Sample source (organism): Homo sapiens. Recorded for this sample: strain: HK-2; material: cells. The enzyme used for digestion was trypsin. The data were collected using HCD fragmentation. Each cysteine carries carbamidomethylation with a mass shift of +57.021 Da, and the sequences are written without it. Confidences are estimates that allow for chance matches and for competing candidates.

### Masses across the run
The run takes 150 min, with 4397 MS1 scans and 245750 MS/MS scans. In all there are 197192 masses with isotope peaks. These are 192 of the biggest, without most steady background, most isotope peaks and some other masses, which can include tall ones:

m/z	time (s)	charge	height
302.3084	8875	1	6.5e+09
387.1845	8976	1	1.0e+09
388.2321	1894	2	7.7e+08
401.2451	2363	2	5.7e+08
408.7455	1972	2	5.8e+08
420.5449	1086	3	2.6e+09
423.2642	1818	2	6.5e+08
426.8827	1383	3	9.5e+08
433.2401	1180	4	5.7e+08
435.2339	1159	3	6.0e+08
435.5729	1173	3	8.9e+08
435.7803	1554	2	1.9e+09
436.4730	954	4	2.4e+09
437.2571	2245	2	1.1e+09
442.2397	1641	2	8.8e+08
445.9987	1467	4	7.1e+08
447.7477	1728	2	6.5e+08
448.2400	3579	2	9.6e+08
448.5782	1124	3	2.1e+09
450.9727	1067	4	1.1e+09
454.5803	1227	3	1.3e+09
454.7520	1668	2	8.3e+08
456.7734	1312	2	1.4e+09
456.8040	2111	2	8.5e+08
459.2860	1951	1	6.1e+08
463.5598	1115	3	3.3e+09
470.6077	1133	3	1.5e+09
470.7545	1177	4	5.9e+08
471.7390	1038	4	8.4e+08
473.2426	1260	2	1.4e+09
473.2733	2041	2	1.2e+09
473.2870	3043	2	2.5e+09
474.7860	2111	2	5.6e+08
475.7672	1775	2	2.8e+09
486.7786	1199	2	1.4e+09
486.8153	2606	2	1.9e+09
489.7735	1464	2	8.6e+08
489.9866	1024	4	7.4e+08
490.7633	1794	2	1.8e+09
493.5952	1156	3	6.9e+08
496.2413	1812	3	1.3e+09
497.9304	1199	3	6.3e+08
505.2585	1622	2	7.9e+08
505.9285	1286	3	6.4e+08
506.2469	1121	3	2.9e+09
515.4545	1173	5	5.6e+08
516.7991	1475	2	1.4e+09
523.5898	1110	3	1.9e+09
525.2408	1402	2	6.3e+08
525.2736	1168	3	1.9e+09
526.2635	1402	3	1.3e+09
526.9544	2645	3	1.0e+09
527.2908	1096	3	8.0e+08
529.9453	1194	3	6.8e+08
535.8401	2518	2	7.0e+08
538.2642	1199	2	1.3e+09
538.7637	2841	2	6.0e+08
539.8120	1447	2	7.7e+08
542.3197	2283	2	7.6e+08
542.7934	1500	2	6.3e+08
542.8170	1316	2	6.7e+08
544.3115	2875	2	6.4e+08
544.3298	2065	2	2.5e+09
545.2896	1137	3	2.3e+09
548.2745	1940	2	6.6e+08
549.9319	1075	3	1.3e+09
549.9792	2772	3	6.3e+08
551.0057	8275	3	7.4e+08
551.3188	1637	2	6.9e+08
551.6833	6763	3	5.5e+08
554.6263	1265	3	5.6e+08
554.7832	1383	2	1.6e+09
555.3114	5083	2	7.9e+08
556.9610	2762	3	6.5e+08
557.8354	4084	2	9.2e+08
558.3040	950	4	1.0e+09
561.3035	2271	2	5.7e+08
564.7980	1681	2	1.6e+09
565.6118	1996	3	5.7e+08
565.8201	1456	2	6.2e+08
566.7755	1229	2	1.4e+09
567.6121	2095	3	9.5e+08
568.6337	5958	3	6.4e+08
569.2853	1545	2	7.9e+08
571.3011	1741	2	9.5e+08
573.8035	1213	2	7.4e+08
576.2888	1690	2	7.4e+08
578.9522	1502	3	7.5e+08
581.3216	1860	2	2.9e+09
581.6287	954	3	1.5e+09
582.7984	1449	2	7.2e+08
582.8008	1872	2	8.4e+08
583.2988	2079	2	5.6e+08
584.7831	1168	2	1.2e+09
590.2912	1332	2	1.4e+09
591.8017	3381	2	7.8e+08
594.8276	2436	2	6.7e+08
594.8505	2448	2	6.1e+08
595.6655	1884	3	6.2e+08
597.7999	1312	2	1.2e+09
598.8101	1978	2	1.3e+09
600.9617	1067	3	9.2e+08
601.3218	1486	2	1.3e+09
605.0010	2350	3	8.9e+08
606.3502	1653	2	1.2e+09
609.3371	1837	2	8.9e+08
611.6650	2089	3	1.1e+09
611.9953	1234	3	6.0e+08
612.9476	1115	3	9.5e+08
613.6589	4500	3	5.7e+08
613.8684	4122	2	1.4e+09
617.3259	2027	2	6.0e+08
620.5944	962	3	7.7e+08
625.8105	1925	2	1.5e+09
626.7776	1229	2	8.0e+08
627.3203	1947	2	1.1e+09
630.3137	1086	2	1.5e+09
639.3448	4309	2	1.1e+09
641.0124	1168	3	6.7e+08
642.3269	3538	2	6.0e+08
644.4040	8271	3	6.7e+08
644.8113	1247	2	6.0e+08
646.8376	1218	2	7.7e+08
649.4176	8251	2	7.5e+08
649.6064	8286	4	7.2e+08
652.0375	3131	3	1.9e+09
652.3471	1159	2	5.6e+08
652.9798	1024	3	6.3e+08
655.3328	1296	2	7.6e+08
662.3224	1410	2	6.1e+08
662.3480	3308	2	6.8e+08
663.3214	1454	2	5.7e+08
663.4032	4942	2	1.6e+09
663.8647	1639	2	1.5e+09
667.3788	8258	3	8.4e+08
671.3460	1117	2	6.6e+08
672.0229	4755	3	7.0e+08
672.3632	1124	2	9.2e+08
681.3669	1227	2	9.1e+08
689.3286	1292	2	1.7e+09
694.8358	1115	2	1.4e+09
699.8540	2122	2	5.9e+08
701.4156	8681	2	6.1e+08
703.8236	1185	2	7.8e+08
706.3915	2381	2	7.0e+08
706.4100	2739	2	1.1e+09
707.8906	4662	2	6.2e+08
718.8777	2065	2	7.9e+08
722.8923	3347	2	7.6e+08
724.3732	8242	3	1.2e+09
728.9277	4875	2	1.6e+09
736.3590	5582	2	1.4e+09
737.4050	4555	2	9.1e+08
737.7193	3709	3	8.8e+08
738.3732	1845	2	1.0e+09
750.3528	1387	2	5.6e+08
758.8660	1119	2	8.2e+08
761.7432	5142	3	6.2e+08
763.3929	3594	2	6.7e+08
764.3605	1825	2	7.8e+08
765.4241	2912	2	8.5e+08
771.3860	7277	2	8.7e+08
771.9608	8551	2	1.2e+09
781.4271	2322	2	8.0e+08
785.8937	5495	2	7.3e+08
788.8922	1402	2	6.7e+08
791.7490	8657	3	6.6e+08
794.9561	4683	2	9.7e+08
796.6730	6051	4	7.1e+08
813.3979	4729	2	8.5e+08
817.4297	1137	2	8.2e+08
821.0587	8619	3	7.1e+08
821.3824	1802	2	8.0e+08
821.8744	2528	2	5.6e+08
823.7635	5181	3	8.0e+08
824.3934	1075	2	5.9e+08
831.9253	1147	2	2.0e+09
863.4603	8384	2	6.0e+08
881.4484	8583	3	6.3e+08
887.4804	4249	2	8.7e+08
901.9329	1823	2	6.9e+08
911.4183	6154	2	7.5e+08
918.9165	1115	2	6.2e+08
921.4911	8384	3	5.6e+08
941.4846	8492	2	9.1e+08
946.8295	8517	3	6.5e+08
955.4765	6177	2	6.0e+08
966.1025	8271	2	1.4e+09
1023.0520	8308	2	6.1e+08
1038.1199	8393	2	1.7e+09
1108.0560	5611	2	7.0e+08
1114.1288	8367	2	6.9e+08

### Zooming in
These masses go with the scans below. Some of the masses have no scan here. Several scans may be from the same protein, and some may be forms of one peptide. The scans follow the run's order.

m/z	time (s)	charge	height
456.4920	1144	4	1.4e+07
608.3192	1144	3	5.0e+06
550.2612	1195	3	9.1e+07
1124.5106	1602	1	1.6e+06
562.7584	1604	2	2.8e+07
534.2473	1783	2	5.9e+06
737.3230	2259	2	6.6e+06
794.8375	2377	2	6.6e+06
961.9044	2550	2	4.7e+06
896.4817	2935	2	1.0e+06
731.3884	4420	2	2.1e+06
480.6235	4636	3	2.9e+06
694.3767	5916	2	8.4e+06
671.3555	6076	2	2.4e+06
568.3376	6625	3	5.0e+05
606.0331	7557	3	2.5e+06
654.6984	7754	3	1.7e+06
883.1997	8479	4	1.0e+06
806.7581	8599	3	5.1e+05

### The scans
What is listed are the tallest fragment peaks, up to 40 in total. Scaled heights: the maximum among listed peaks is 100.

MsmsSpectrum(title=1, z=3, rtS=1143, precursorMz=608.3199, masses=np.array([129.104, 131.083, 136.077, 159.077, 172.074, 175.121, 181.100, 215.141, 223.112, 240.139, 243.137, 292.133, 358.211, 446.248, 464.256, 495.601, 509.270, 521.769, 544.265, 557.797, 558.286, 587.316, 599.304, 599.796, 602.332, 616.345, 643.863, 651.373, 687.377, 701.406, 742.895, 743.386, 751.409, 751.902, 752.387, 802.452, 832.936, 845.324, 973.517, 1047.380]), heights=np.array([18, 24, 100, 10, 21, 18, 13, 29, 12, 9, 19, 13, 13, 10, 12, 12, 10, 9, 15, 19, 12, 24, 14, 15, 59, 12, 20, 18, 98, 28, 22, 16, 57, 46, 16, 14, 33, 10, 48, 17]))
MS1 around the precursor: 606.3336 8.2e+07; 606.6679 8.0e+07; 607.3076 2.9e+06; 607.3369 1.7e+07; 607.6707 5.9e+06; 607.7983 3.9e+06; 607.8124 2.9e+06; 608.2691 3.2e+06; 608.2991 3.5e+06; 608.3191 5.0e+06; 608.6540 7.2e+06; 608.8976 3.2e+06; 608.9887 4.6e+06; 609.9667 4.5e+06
Fragment matches:
- y1 +R, 175.12
- y6, 616.35
- y10^2, 587.32
- y11^2 +I, 643.86
- y12^2 +S, 687.38
- y13^2 +Q, 751.41
- y14^2 +Y, 832.94
- b2 +SA, 159.08
- y13-NH3^2, 742.90
- a2, 131.08
- int IT, 215.14
- int YQ, 292.13
- int THYR, 558.29
- Imm-Y, 136.08
Proposed peptide: SAYQSITHYRPVSASR, probability 90%

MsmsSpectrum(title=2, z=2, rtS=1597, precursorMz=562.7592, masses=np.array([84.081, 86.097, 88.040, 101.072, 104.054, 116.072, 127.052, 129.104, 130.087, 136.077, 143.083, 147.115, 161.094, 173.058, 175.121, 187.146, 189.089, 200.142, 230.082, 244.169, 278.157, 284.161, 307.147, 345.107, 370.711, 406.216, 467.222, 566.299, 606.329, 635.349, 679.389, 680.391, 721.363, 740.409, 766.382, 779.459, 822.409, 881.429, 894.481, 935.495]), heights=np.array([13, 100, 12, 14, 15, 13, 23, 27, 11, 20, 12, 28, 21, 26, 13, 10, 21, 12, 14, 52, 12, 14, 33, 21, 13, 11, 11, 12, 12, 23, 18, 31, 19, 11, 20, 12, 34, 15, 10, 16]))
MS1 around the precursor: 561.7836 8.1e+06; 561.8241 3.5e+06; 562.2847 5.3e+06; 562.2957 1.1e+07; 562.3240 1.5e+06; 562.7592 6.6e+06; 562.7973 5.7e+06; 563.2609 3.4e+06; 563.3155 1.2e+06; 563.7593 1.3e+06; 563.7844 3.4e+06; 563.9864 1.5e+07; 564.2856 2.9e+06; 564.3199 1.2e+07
Fragment matches:
- y1 +K, 147.12
- y2 +P, 244.17
- y5 +YDL, 635.35
- b2 +GD, 173.06
- y1-H2O, 129.10
- y1-NH3, 130.09
- Imm-K-NH3, 84.08
- Imm-L/I, 86.10
- Imm-D, 88.04
- Imm-M, 104.05
- Imm-Y, 136.08
Proposed peptide: GDADMYDLPK, probability 99%
Another precursor seems to contribute: STLTDSLVCK (2+, m/z 562.30): b2 189.09, y2 307.15, y3 406.22, y6 721.36, y7 822.41, y8 935.50

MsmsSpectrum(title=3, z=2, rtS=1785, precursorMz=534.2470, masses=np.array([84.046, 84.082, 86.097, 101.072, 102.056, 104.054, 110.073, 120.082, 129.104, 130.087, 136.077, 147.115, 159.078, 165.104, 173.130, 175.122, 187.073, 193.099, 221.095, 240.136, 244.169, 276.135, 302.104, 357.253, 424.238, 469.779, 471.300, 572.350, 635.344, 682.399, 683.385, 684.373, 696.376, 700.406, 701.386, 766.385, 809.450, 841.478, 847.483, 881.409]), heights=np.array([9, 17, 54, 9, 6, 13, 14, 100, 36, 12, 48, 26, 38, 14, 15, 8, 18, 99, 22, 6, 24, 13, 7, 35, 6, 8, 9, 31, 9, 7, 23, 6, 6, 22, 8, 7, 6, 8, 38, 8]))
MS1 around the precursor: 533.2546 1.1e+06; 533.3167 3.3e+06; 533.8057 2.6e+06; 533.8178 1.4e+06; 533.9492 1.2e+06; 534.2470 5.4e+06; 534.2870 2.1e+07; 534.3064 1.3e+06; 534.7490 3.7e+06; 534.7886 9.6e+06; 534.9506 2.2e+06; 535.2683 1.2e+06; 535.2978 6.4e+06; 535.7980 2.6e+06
Relative to scan 2, this peptide measures about 57.02 Da lighter. Recurring here: that scan's y1, y2 and y5.
Fragment matches:
- y1 +K, 147.12
- y2 +P, 244.17
- y3 +L, 357.25
- y5 +YD, 635.34
- y6 +M, 766.39
- y7 +D, 881.41
- b2 +DA, 187.07
- b3 +D, 302.10
- y1-H2O, 129.10
- y1-NH3, 130.09
- a2, 159.08
- Imm-K-NH3, 84.08
- Imm-L/I, 86.10
- Imm-M, 104.05
- Imm-Y, 136.08
Proposed peptide: DADMYDLPK, probability 99%

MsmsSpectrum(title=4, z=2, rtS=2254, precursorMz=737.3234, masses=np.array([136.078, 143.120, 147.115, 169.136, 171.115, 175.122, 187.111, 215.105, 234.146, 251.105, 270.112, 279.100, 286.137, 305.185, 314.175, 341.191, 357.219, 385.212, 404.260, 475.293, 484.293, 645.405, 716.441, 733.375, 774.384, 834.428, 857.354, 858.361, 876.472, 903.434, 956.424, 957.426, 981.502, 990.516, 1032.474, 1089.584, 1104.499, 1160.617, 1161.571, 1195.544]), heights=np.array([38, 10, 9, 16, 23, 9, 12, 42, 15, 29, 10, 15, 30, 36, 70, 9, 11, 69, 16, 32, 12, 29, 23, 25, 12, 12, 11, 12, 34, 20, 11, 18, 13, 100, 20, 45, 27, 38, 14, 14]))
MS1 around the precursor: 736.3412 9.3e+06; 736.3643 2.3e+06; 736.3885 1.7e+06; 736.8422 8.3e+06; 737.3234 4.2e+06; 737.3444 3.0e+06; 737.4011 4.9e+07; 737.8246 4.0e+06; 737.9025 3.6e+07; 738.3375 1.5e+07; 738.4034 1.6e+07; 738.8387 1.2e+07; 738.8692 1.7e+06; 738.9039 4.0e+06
Fragment matches:
- y1 +R, 175.12
- y6, 774.38
- y7 +E, 903.43
- y8 +E, 1032.47
- y9 +Y, 1195.54
- b2 +DY, 279.10
- a2, 251.11
- Imm-Y, 136.08
Proposed peptide: DYYEESYFTTR, probability 90%

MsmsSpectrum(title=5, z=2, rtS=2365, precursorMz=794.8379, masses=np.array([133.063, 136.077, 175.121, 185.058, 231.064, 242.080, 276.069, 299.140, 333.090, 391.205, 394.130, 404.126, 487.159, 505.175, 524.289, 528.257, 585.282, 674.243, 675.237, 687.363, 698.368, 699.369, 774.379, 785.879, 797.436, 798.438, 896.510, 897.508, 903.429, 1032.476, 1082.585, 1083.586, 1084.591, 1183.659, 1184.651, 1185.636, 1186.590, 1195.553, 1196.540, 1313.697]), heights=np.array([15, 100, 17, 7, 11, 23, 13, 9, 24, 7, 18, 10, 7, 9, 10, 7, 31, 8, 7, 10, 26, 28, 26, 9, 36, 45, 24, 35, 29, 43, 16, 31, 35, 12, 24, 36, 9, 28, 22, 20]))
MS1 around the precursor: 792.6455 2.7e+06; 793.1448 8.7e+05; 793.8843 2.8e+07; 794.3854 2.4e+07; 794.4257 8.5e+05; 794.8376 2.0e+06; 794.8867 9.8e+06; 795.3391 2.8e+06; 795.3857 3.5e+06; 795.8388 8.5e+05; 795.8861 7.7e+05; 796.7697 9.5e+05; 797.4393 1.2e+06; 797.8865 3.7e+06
Against scan 4, this peptide measures about 115.03 Da heavier. Recurring here: scan 4's y1, y7 and y8. Shifted by that mass: scan 4's b2 to 394.13 (b3 here).
Fragment matches:
- y1 +R, 175.12
- y4 +FTT, 524.29
- y7 +ESY, 903.43
- y8 +E, 1032.48
- b2 +DD, 231.06
- b3 +Y, 394.13
- Imm-Y, 136.08
Proposed peptide: DDYYEESYFTTR, probability 99%

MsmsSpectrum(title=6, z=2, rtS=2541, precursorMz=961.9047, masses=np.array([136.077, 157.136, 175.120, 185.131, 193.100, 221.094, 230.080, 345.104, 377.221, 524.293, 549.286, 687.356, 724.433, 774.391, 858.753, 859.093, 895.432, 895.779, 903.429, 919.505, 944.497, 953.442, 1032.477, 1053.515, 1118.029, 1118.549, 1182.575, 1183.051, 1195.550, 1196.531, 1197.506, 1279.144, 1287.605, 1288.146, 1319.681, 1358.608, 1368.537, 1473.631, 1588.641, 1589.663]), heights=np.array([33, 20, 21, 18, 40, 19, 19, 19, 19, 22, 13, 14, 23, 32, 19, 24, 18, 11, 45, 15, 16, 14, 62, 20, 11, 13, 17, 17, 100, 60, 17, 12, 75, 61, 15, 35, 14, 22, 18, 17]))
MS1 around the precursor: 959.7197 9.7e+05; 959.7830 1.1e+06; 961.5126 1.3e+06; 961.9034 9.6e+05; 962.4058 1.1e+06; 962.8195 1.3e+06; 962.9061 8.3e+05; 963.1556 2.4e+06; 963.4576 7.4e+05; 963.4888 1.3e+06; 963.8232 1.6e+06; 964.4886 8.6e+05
Compared with scan 5, this peptide measures about 334.13 Da heavier. The peaks in common include that scan's y1, y4, y7 and y8.
Fragment matches:
- y1 +R, 175.12
- y3 +TT, 377.22
- y4 +F, 524.29
- y5 +Y, 687.36
- y6 +S, 774.39
- y7 +E, 903.43
- y8 +E, 1032.48
- y9 +Y, 1195.55
- y10 +Y, 1358.61
- y11 +D, 1473.63
- y12 +D, 1588.64
- b2 +GY, 221.09
- a2, 193.10
- int ND, 230.08
- Imm-Y, 136.08
Proposed peptide: GYNDDYYEESYFTTR, probability 99%

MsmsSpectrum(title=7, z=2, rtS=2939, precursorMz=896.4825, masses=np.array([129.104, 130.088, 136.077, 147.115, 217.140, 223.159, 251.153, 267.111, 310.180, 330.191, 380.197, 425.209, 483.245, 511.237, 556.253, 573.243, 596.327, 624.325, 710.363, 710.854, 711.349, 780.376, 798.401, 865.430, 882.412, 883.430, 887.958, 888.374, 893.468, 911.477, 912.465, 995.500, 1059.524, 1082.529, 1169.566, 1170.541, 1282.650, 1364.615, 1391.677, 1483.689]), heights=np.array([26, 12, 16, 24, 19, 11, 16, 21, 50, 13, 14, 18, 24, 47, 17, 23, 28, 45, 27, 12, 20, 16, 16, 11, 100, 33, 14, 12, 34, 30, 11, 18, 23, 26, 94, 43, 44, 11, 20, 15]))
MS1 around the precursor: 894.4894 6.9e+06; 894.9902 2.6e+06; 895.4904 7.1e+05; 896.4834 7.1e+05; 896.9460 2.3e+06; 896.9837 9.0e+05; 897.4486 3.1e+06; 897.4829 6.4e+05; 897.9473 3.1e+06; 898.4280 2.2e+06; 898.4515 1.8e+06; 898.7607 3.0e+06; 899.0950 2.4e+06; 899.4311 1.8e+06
Fragment matches:
- y1 +K, 147.12
- y9, 1059.52
- y1-H2O, 129.10
- y1-NH3, 130.09
- prec-NH3^2, 887.96
Proposed peptide: TSGIFVKPVNMDNLEK, probability 60%

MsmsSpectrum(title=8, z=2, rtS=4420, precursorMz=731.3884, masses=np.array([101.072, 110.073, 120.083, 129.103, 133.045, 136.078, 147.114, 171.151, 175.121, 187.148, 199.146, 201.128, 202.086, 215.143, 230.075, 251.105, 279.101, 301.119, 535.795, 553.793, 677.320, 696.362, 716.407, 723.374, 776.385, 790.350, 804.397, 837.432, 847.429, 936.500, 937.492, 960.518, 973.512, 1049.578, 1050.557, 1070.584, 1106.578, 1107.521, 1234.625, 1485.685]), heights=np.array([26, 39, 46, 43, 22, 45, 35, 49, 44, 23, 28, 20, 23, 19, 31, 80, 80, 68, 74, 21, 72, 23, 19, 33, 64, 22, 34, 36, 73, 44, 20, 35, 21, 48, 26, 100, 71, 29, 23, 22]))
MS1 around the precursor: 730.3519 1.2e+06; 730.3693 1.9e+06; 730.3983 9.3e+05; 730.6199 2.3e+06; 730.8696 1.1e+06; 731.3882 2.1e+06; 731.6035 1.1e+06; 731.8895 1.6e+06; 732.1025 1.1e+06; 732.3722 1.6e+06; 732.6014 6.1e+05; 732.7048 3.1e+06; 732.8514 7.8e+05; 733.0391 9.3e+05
Fragment matches:
- y1 +K, 147.11
- y10, 1070.58
- y10^2, 535.80
- b2 +DY, 279.10
- y1-H2O, 129.10
- a2, 251.11
- Imm-Y, 136.08
Proposed peptide: DYIPGAEVLEVEK, probability 90%

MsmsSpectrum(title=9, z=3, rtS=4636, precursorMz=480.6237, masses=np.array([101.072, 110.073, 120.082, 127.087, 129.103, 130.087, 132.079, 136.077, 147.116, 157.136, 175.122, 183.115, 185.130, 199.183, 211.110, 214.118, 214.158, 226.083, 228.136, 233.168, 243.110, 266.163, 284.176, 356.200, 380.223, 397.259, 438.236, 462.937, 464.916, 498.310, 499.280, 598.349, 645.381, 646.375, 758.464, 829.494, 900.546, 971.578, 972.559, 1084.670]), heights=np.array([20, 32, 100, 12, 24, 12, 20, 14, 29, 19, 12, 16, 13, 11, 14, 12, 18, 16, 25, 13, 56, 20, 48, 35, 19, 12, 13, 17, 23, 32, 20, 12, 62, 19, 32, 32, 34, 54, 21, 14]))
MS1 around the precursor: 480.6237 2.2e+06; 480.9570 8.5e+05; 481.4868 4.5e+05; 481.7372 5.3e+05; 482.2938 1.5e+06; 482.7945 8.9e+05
Fragment matches:
- y1 +K, 147.12
- y2 +H, 284.18
- y3 +I, 397.26
- y4 +T, 498.31
- y5 +F, 645.38
- y6 +L, 758.46
- y7 +A, 829.49
- y8 +A, 900.55
- y9 +A, 971.58
- y10 +I, 1084.67
- b2 +IN, 228.14
- b3 +Q, 356.20
- y1-H2O, 129.10
- y1-NH3, 130.09
- y2-H2O, 266.16
- y11-NH3^2, 598.35
- b2-NH3, 211.11
- int IA-CO, 157.14
- int IA, 185.13
- int NQ, 243.11
- Imm-Q, 101.07
- Imm-H, 110.07
- Imm-F, 120.08
Proposed peptide: INQIAAALFTIHK, probability 99%

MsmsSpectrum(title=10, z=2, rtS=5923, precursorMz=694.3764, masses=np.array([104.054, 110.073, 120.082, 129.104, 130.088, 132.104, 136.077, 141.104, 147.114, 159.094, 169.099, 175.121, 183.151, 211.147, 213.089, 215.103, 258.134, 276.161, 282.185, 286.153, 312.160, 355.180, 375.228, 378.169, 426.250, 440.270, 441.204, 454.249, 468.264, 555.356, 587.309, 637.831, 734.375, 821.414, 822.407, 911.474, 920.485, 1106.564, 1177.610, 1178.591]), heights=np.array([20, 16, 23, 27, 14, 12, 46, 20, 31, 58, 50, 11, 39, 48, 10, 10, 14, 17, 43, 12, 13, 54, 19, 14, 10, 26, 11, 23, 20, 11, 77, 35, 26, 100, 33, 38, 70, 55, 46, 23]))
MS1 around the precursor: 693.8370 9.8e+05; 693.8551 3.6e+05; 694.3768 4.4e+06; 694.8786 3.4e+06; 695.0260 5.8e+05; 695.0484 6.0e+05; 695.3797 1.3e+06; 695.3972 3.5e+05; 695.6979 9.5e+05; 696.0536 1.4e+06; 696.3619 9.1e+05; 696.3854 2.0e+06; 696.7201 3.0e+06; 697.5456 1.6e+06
Fragment matches:
- y1 +K, 147.11
- y2 +E, 276.16
- y3 +V, 375.23
- y5 +PD, 587.31
- y6 +F, 734.38
- y7 +S, 821.41
- y8 +V, 920.49
- y9 +W, 1106.56
- y10 +A, 1177.61
- y11^2 +P, 637.83
- b2 +LP, 211.15
- b3 +A, 282.19
- b4 +W, 468.26
- y1-H2O, 129.10
- y1-NH3, 130.09
- a2, 183.15
- a4, 440.27
- int PA-CO, 141.10
- int PA, 169.10
- int PD, 213.09
- int DV, 215.10
- int PDV, 312.16
- int PAW, 355.18
- int PDVE, 441.20
- int PAWV, 454.25
- Imm-F, 120.08
- Imm-W, 159.09
Proposed peptide: LPAWVSFPDVEK, probability 99%

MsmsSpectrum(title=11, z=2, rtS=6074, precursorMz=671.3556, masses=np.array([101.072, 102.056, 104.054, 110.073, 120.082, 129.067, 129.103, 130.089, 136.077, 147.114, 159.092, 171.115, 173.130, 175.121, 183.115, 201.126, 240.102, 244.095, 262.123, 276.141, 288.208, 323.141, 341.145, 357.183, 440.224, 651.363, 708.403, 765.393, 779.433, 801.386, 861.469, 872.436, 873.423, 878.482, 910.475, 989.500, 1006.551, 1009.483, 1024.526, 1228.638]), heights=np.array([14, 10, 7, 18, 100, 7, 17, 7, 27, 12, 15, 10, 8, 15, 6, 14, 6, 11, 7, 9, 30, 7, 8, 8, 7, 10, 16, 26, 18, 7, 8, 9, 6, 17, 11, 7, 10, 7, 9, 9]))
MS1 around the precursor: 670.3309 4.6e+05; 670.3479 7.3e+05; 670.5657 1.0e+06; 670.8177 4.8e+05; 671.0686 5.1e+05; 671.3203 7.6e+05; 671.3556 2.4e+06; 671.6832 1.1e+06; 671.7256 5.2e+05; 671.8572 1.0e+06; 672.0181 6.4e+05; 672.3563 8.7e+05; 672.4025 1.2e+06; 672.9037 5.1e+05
Fragment matches:
- y1 +K, 147.11
- y5, 651.36
- y6 +G, 708.40
- y7 +A, 779.43
- y8 +M, 910.48
- y9 +N, 1024.53
- y11 +GF, 1228.64
- b2 +IG, 171.12
- y1-H2O, 129.10
- y1-NH3, 130.09
- int AG-CO, 101.07
- int AG, 129.07
- int FN, 262.12
- int AGLD, 357.18
- Imm-M, 104.05
- Imm-F, 120.08
- Imm-Y, 136.08
Proposed peptide: IGFNMAGLDYLK, probability 99%

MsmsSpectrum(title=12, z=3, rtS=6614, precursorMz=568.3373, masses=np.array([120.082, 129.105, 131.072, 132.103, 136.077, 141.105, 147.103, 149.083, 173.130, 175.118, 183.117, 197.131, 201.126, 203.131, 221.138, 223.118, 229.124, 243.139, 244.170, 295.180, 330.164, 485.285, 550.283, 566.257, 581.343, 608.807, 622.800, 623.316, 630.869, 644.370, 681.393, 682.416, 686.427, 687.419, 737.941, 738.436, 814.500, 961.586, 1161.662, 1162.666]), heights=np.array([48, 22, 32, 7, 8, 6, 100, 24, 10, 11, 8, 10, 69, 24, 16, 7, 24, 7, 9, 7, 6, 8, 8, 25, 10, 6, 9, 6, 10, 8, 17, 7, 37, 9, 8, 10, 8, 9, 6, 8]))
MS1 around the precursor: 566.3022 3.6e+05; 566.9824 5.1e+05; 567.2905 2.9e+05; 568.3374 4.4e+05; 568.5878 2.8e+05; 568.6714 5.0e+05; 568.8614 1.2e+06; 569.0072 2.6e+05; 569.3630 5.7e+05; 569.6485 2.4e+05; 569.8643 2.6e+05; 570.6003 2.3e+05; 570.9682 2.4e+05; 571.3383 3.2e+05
Fragment matches:
- y1 +R, 175.12
- y6, 686.43
- y7 +K, 814.50
- y8 +F, 961.59
- y10 +EA, 1161.66
- y10^2, 581.34
- y11^2 +V, 630.87
- y12^2 +T, 681.39
- y13^2 +I, 737.94
- a2, 201.13
- int TVE, 330.16
- Imm-F, 120.08
- y13^2+i, 738.44
- y10+i, 1162.67
Proposed peptide: DLITVEAFKPILSTR, probability 99%

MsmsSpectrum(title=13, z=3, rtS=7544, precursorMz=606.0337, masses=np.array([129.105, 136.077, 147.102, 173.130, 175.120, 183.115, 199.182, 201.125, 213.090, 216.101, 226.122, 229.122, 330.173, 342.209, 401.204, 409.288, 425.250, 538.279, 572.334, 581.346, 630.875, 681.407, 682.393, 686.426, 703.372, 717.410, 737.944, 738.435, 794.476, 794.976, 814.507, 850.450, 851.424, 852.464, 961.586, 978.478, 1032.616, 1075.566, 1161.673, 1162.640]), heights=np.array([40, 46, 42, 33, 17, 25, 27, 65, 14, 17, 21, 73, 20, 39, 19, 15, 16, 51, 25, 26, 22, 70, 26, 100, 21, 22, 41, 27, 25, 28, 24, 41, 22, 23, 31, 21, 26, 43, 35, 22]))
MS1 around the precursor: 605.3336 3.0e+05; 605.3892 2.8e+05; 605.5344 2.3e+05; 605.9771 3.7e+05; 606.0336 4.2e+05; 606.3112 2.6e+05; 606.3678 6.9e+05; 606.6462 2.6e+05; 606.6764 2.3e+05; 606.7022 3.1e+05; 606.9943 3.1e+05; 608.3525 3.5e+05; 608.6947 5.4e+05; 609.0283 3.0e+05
Relative to scan 12, the neutral mass is about 113.09 Da heavier. The peaks in common include scan 12's y6, y7, y8, y10, y10^2, y11^2, y12^2 and y13^2.
Fragment matches:
- y1 +R, 175.12
- y6, 686.43
- y7 +K, 814.51
- y8 +F, 961.59
- y9 +A, 1032.62
- y10 +E, 1161.67
- y10^2, 581.35
- y11^2 +V, 630.88
- y12^2 +T, 681.41
- y13^2 +I, 737.94
- y14^2 +L, 794.48
- b2 +LD, 229.12
- b3 +L, 342.21
- y5-NH3, 572.33
- a2, 201.13
- int TVEA, 401.20
- y14^2+i, 794.98
Proposed peptide: LDLITVEAFKPILSTR, probability 99%

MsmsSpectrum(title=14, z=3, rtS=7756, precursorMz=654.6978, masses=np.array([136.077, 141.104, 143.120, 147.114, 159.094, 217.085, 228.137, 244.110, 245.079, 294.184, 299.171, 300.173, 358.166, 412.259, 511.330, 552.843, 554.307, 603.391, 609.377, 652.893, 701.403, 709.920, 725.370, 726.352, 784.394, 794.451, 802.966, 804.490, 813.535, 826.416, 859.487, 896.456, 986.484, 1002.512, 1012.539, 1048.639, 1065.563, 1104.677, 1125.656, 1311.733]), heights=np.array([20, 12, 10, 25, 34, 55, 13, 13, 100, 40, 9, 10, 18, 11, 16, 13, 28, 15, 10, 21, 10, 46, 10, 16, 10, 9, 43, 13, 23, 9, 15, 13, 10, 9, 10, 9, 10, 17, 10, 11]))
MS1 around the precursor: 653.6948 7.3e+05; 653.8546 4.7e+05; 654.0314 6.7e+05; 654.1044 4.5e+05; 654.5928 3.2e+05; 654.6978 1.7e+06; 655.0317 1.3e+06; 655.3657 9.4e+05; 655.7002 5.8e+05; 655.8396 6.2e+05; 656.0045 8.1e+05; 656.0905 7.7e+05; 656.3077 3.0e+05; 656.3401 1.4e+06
Fragment matches:
- y1 +K, 147.11
- y2 +F, 294.18
- y5 +PVI, 603.39
- y7 +PI, 813.54
- y10 +GPH, 1104.68
- y10^2, 552.84
- y11^2 +L, 609.38
- y12^2 +S, 652.89
- y13^2 +N, 709.92
- y14^2 +W, 802.97
- y15^2 +L, 859.49
- b2 +DE, 245.08
- b3 +L, 358.17
- y13-NH3^2, 701.40
- y14-NH3^2, 794.45
- b15-NH3^2, 826.42
- a2, 217.09
- int LW, 300.17
- Imm-W, 159.09
Proposed peptide: DELWNSLGPHPIPVIFK, probability 99%

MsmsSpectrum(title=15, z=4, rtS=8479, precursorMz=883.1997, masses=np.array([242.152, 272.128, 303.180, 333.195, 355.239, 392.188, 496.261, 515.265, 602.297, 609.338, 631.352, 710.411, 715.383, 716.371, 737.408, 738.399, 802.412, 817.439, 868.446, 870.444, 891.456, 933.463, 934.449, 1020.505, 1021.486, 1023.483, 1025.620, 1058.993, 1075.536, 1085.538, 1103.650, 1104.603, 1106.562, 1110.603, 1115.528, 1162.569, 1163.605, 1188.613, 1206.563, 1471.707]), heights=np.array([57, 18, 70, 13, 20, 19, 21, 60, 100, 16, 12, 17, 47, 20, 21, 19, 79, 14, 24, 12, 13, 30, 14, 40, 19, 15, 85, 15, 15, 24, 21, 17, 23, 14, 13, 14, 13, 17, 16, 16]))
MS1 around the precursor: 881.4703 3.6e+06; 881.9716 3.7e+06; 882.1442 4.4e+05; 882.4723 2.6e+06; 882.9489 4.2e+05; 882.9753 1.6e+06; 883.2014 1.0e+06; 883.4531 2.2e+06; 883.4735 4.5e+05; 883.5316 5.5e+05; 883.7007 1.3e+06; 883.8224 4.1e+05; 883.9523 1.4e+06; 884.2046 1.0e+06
Fragment matches:
- y2 +QR, 303.18
- y4 +PD, 515.27
- y5 +S, 602.30
- y6 +L, 715.38
- y7 +S, 802.41
- y8 +M, 933.46
- y9 +S, 1020.51
- y10 +W, 1206.56
- b2 +LQ, 242.15
- b3 +L, 355.24
- b7, 817.44
- b10 +SGN, 1075.54
- b11 +L, 1188.61
- b22^2, 1162.57
- int LYD, 392.19
Proposed peptide: LQLYDLASGNLLETIDAHDGALWSMSLSPDQR, probability 90%

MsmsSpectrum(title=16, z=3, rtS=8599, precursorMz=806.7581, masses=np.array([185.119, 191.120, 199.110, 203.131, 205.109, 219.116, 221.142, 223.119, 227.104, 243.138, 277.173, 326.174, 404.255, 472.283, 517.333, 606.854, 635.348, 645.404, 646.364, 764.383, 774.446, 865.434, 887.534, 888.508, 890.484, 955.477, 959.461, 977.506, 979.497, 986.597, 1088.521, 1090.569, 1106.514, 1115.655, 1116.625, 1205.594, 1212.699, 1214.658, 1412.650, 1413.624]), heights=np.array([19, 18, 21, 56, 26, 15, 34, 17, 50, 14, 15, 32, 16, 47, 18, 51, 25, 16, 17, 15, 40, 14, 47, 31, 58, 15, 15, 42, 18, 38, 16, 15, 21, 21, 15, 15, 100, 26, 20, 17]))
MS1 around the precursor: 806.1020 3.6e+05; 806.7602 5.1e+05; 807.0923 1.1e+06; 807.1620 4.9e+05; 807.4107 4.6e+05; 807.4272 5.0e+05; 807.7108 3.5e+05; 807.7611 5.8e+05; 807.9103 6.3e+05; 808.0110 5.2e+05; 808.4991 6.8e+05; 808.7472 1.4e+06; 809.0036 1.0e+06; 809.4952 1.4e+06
Fragment matches:
- y4, 404.26
- y6 +QL, 645.40
- y7 +E, 774.45
- y8 +L, 887.53
- y9 +V, 986.60
- y10 +E, 1115.66
- y11 +P, 1212.70
- y11^2, 606.85
- b10, 1106.51
- b11 +V, 1205.59
- b9-H2O, 959.46
- int EVP, 326.17
Proposed peptide: LDLGSNEFTEVPEVLEQLSGLK at M+1, probability 90%

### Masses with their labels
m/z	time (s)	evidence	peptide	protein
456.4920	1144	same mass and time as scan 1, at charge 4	SAYQSITHYRPVSASR	EMD
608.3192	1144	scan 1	SAYQSITHYRPVSASR	EMD
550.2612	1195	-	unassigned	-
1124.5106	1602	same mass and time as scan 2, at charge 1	GDADMYDLPK	EMD
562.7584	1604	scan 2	GDADMYDLPK	EMD
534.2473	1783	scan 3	DADMYDLPK	EMD
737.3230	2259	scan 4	DYYEESYFTTR	EMD
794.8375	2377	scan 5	DDYYEESYFTTR	EMD
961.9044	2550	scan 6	GYNDDYYEESYFTTR	EMD
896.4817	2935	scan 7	TSGIFVKPVNMDNLEK (uncertain)	EXTL2, if the peptide is right
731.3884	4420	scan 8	DYIPGAEVLEVEK	SDAD1
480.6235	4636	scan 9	INQIAAALFTIHK	NCKAP1
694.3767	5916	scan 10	LPAWVSFPDVEK	ESYT1
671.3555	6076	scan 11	IGFNMAGLDYLK	WDR3
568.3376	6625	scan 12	DLITVEAFKPILSTR	PSMG1
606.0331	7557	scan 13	LDLITVEAFKPILSTR	PSMG1
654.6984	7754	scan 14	DELWNSLGPHPIPVIFK	EXTL2
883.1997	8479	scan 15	LQLYDLASGNLLETIDAHDGALWSMSLSPDQR	WDR3
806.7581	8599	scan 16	LDLGSNEFTEVPEVLEQLSGLK at M+1	ERBIN

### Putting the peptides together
- Scans 1, 2, 3, 4, 5 and 6: 6 peptides of Emerin (EMD, P50402). These scans cover residues 69-78, 89-103 and 159-174 of its 254 residues.
- Scans 11 and 15: 2 peptides of WD repeat-containing protein 3 (WDR3, Q9UNX4). These scans cover residues 478-509 and 895-906 of its 943 residues.
- Scans 12 and 13: 2 peptides of Proteasome assembly chaperone 1 (PSMG1, O95456). These scans cover residues 242-257 of its 288 residues.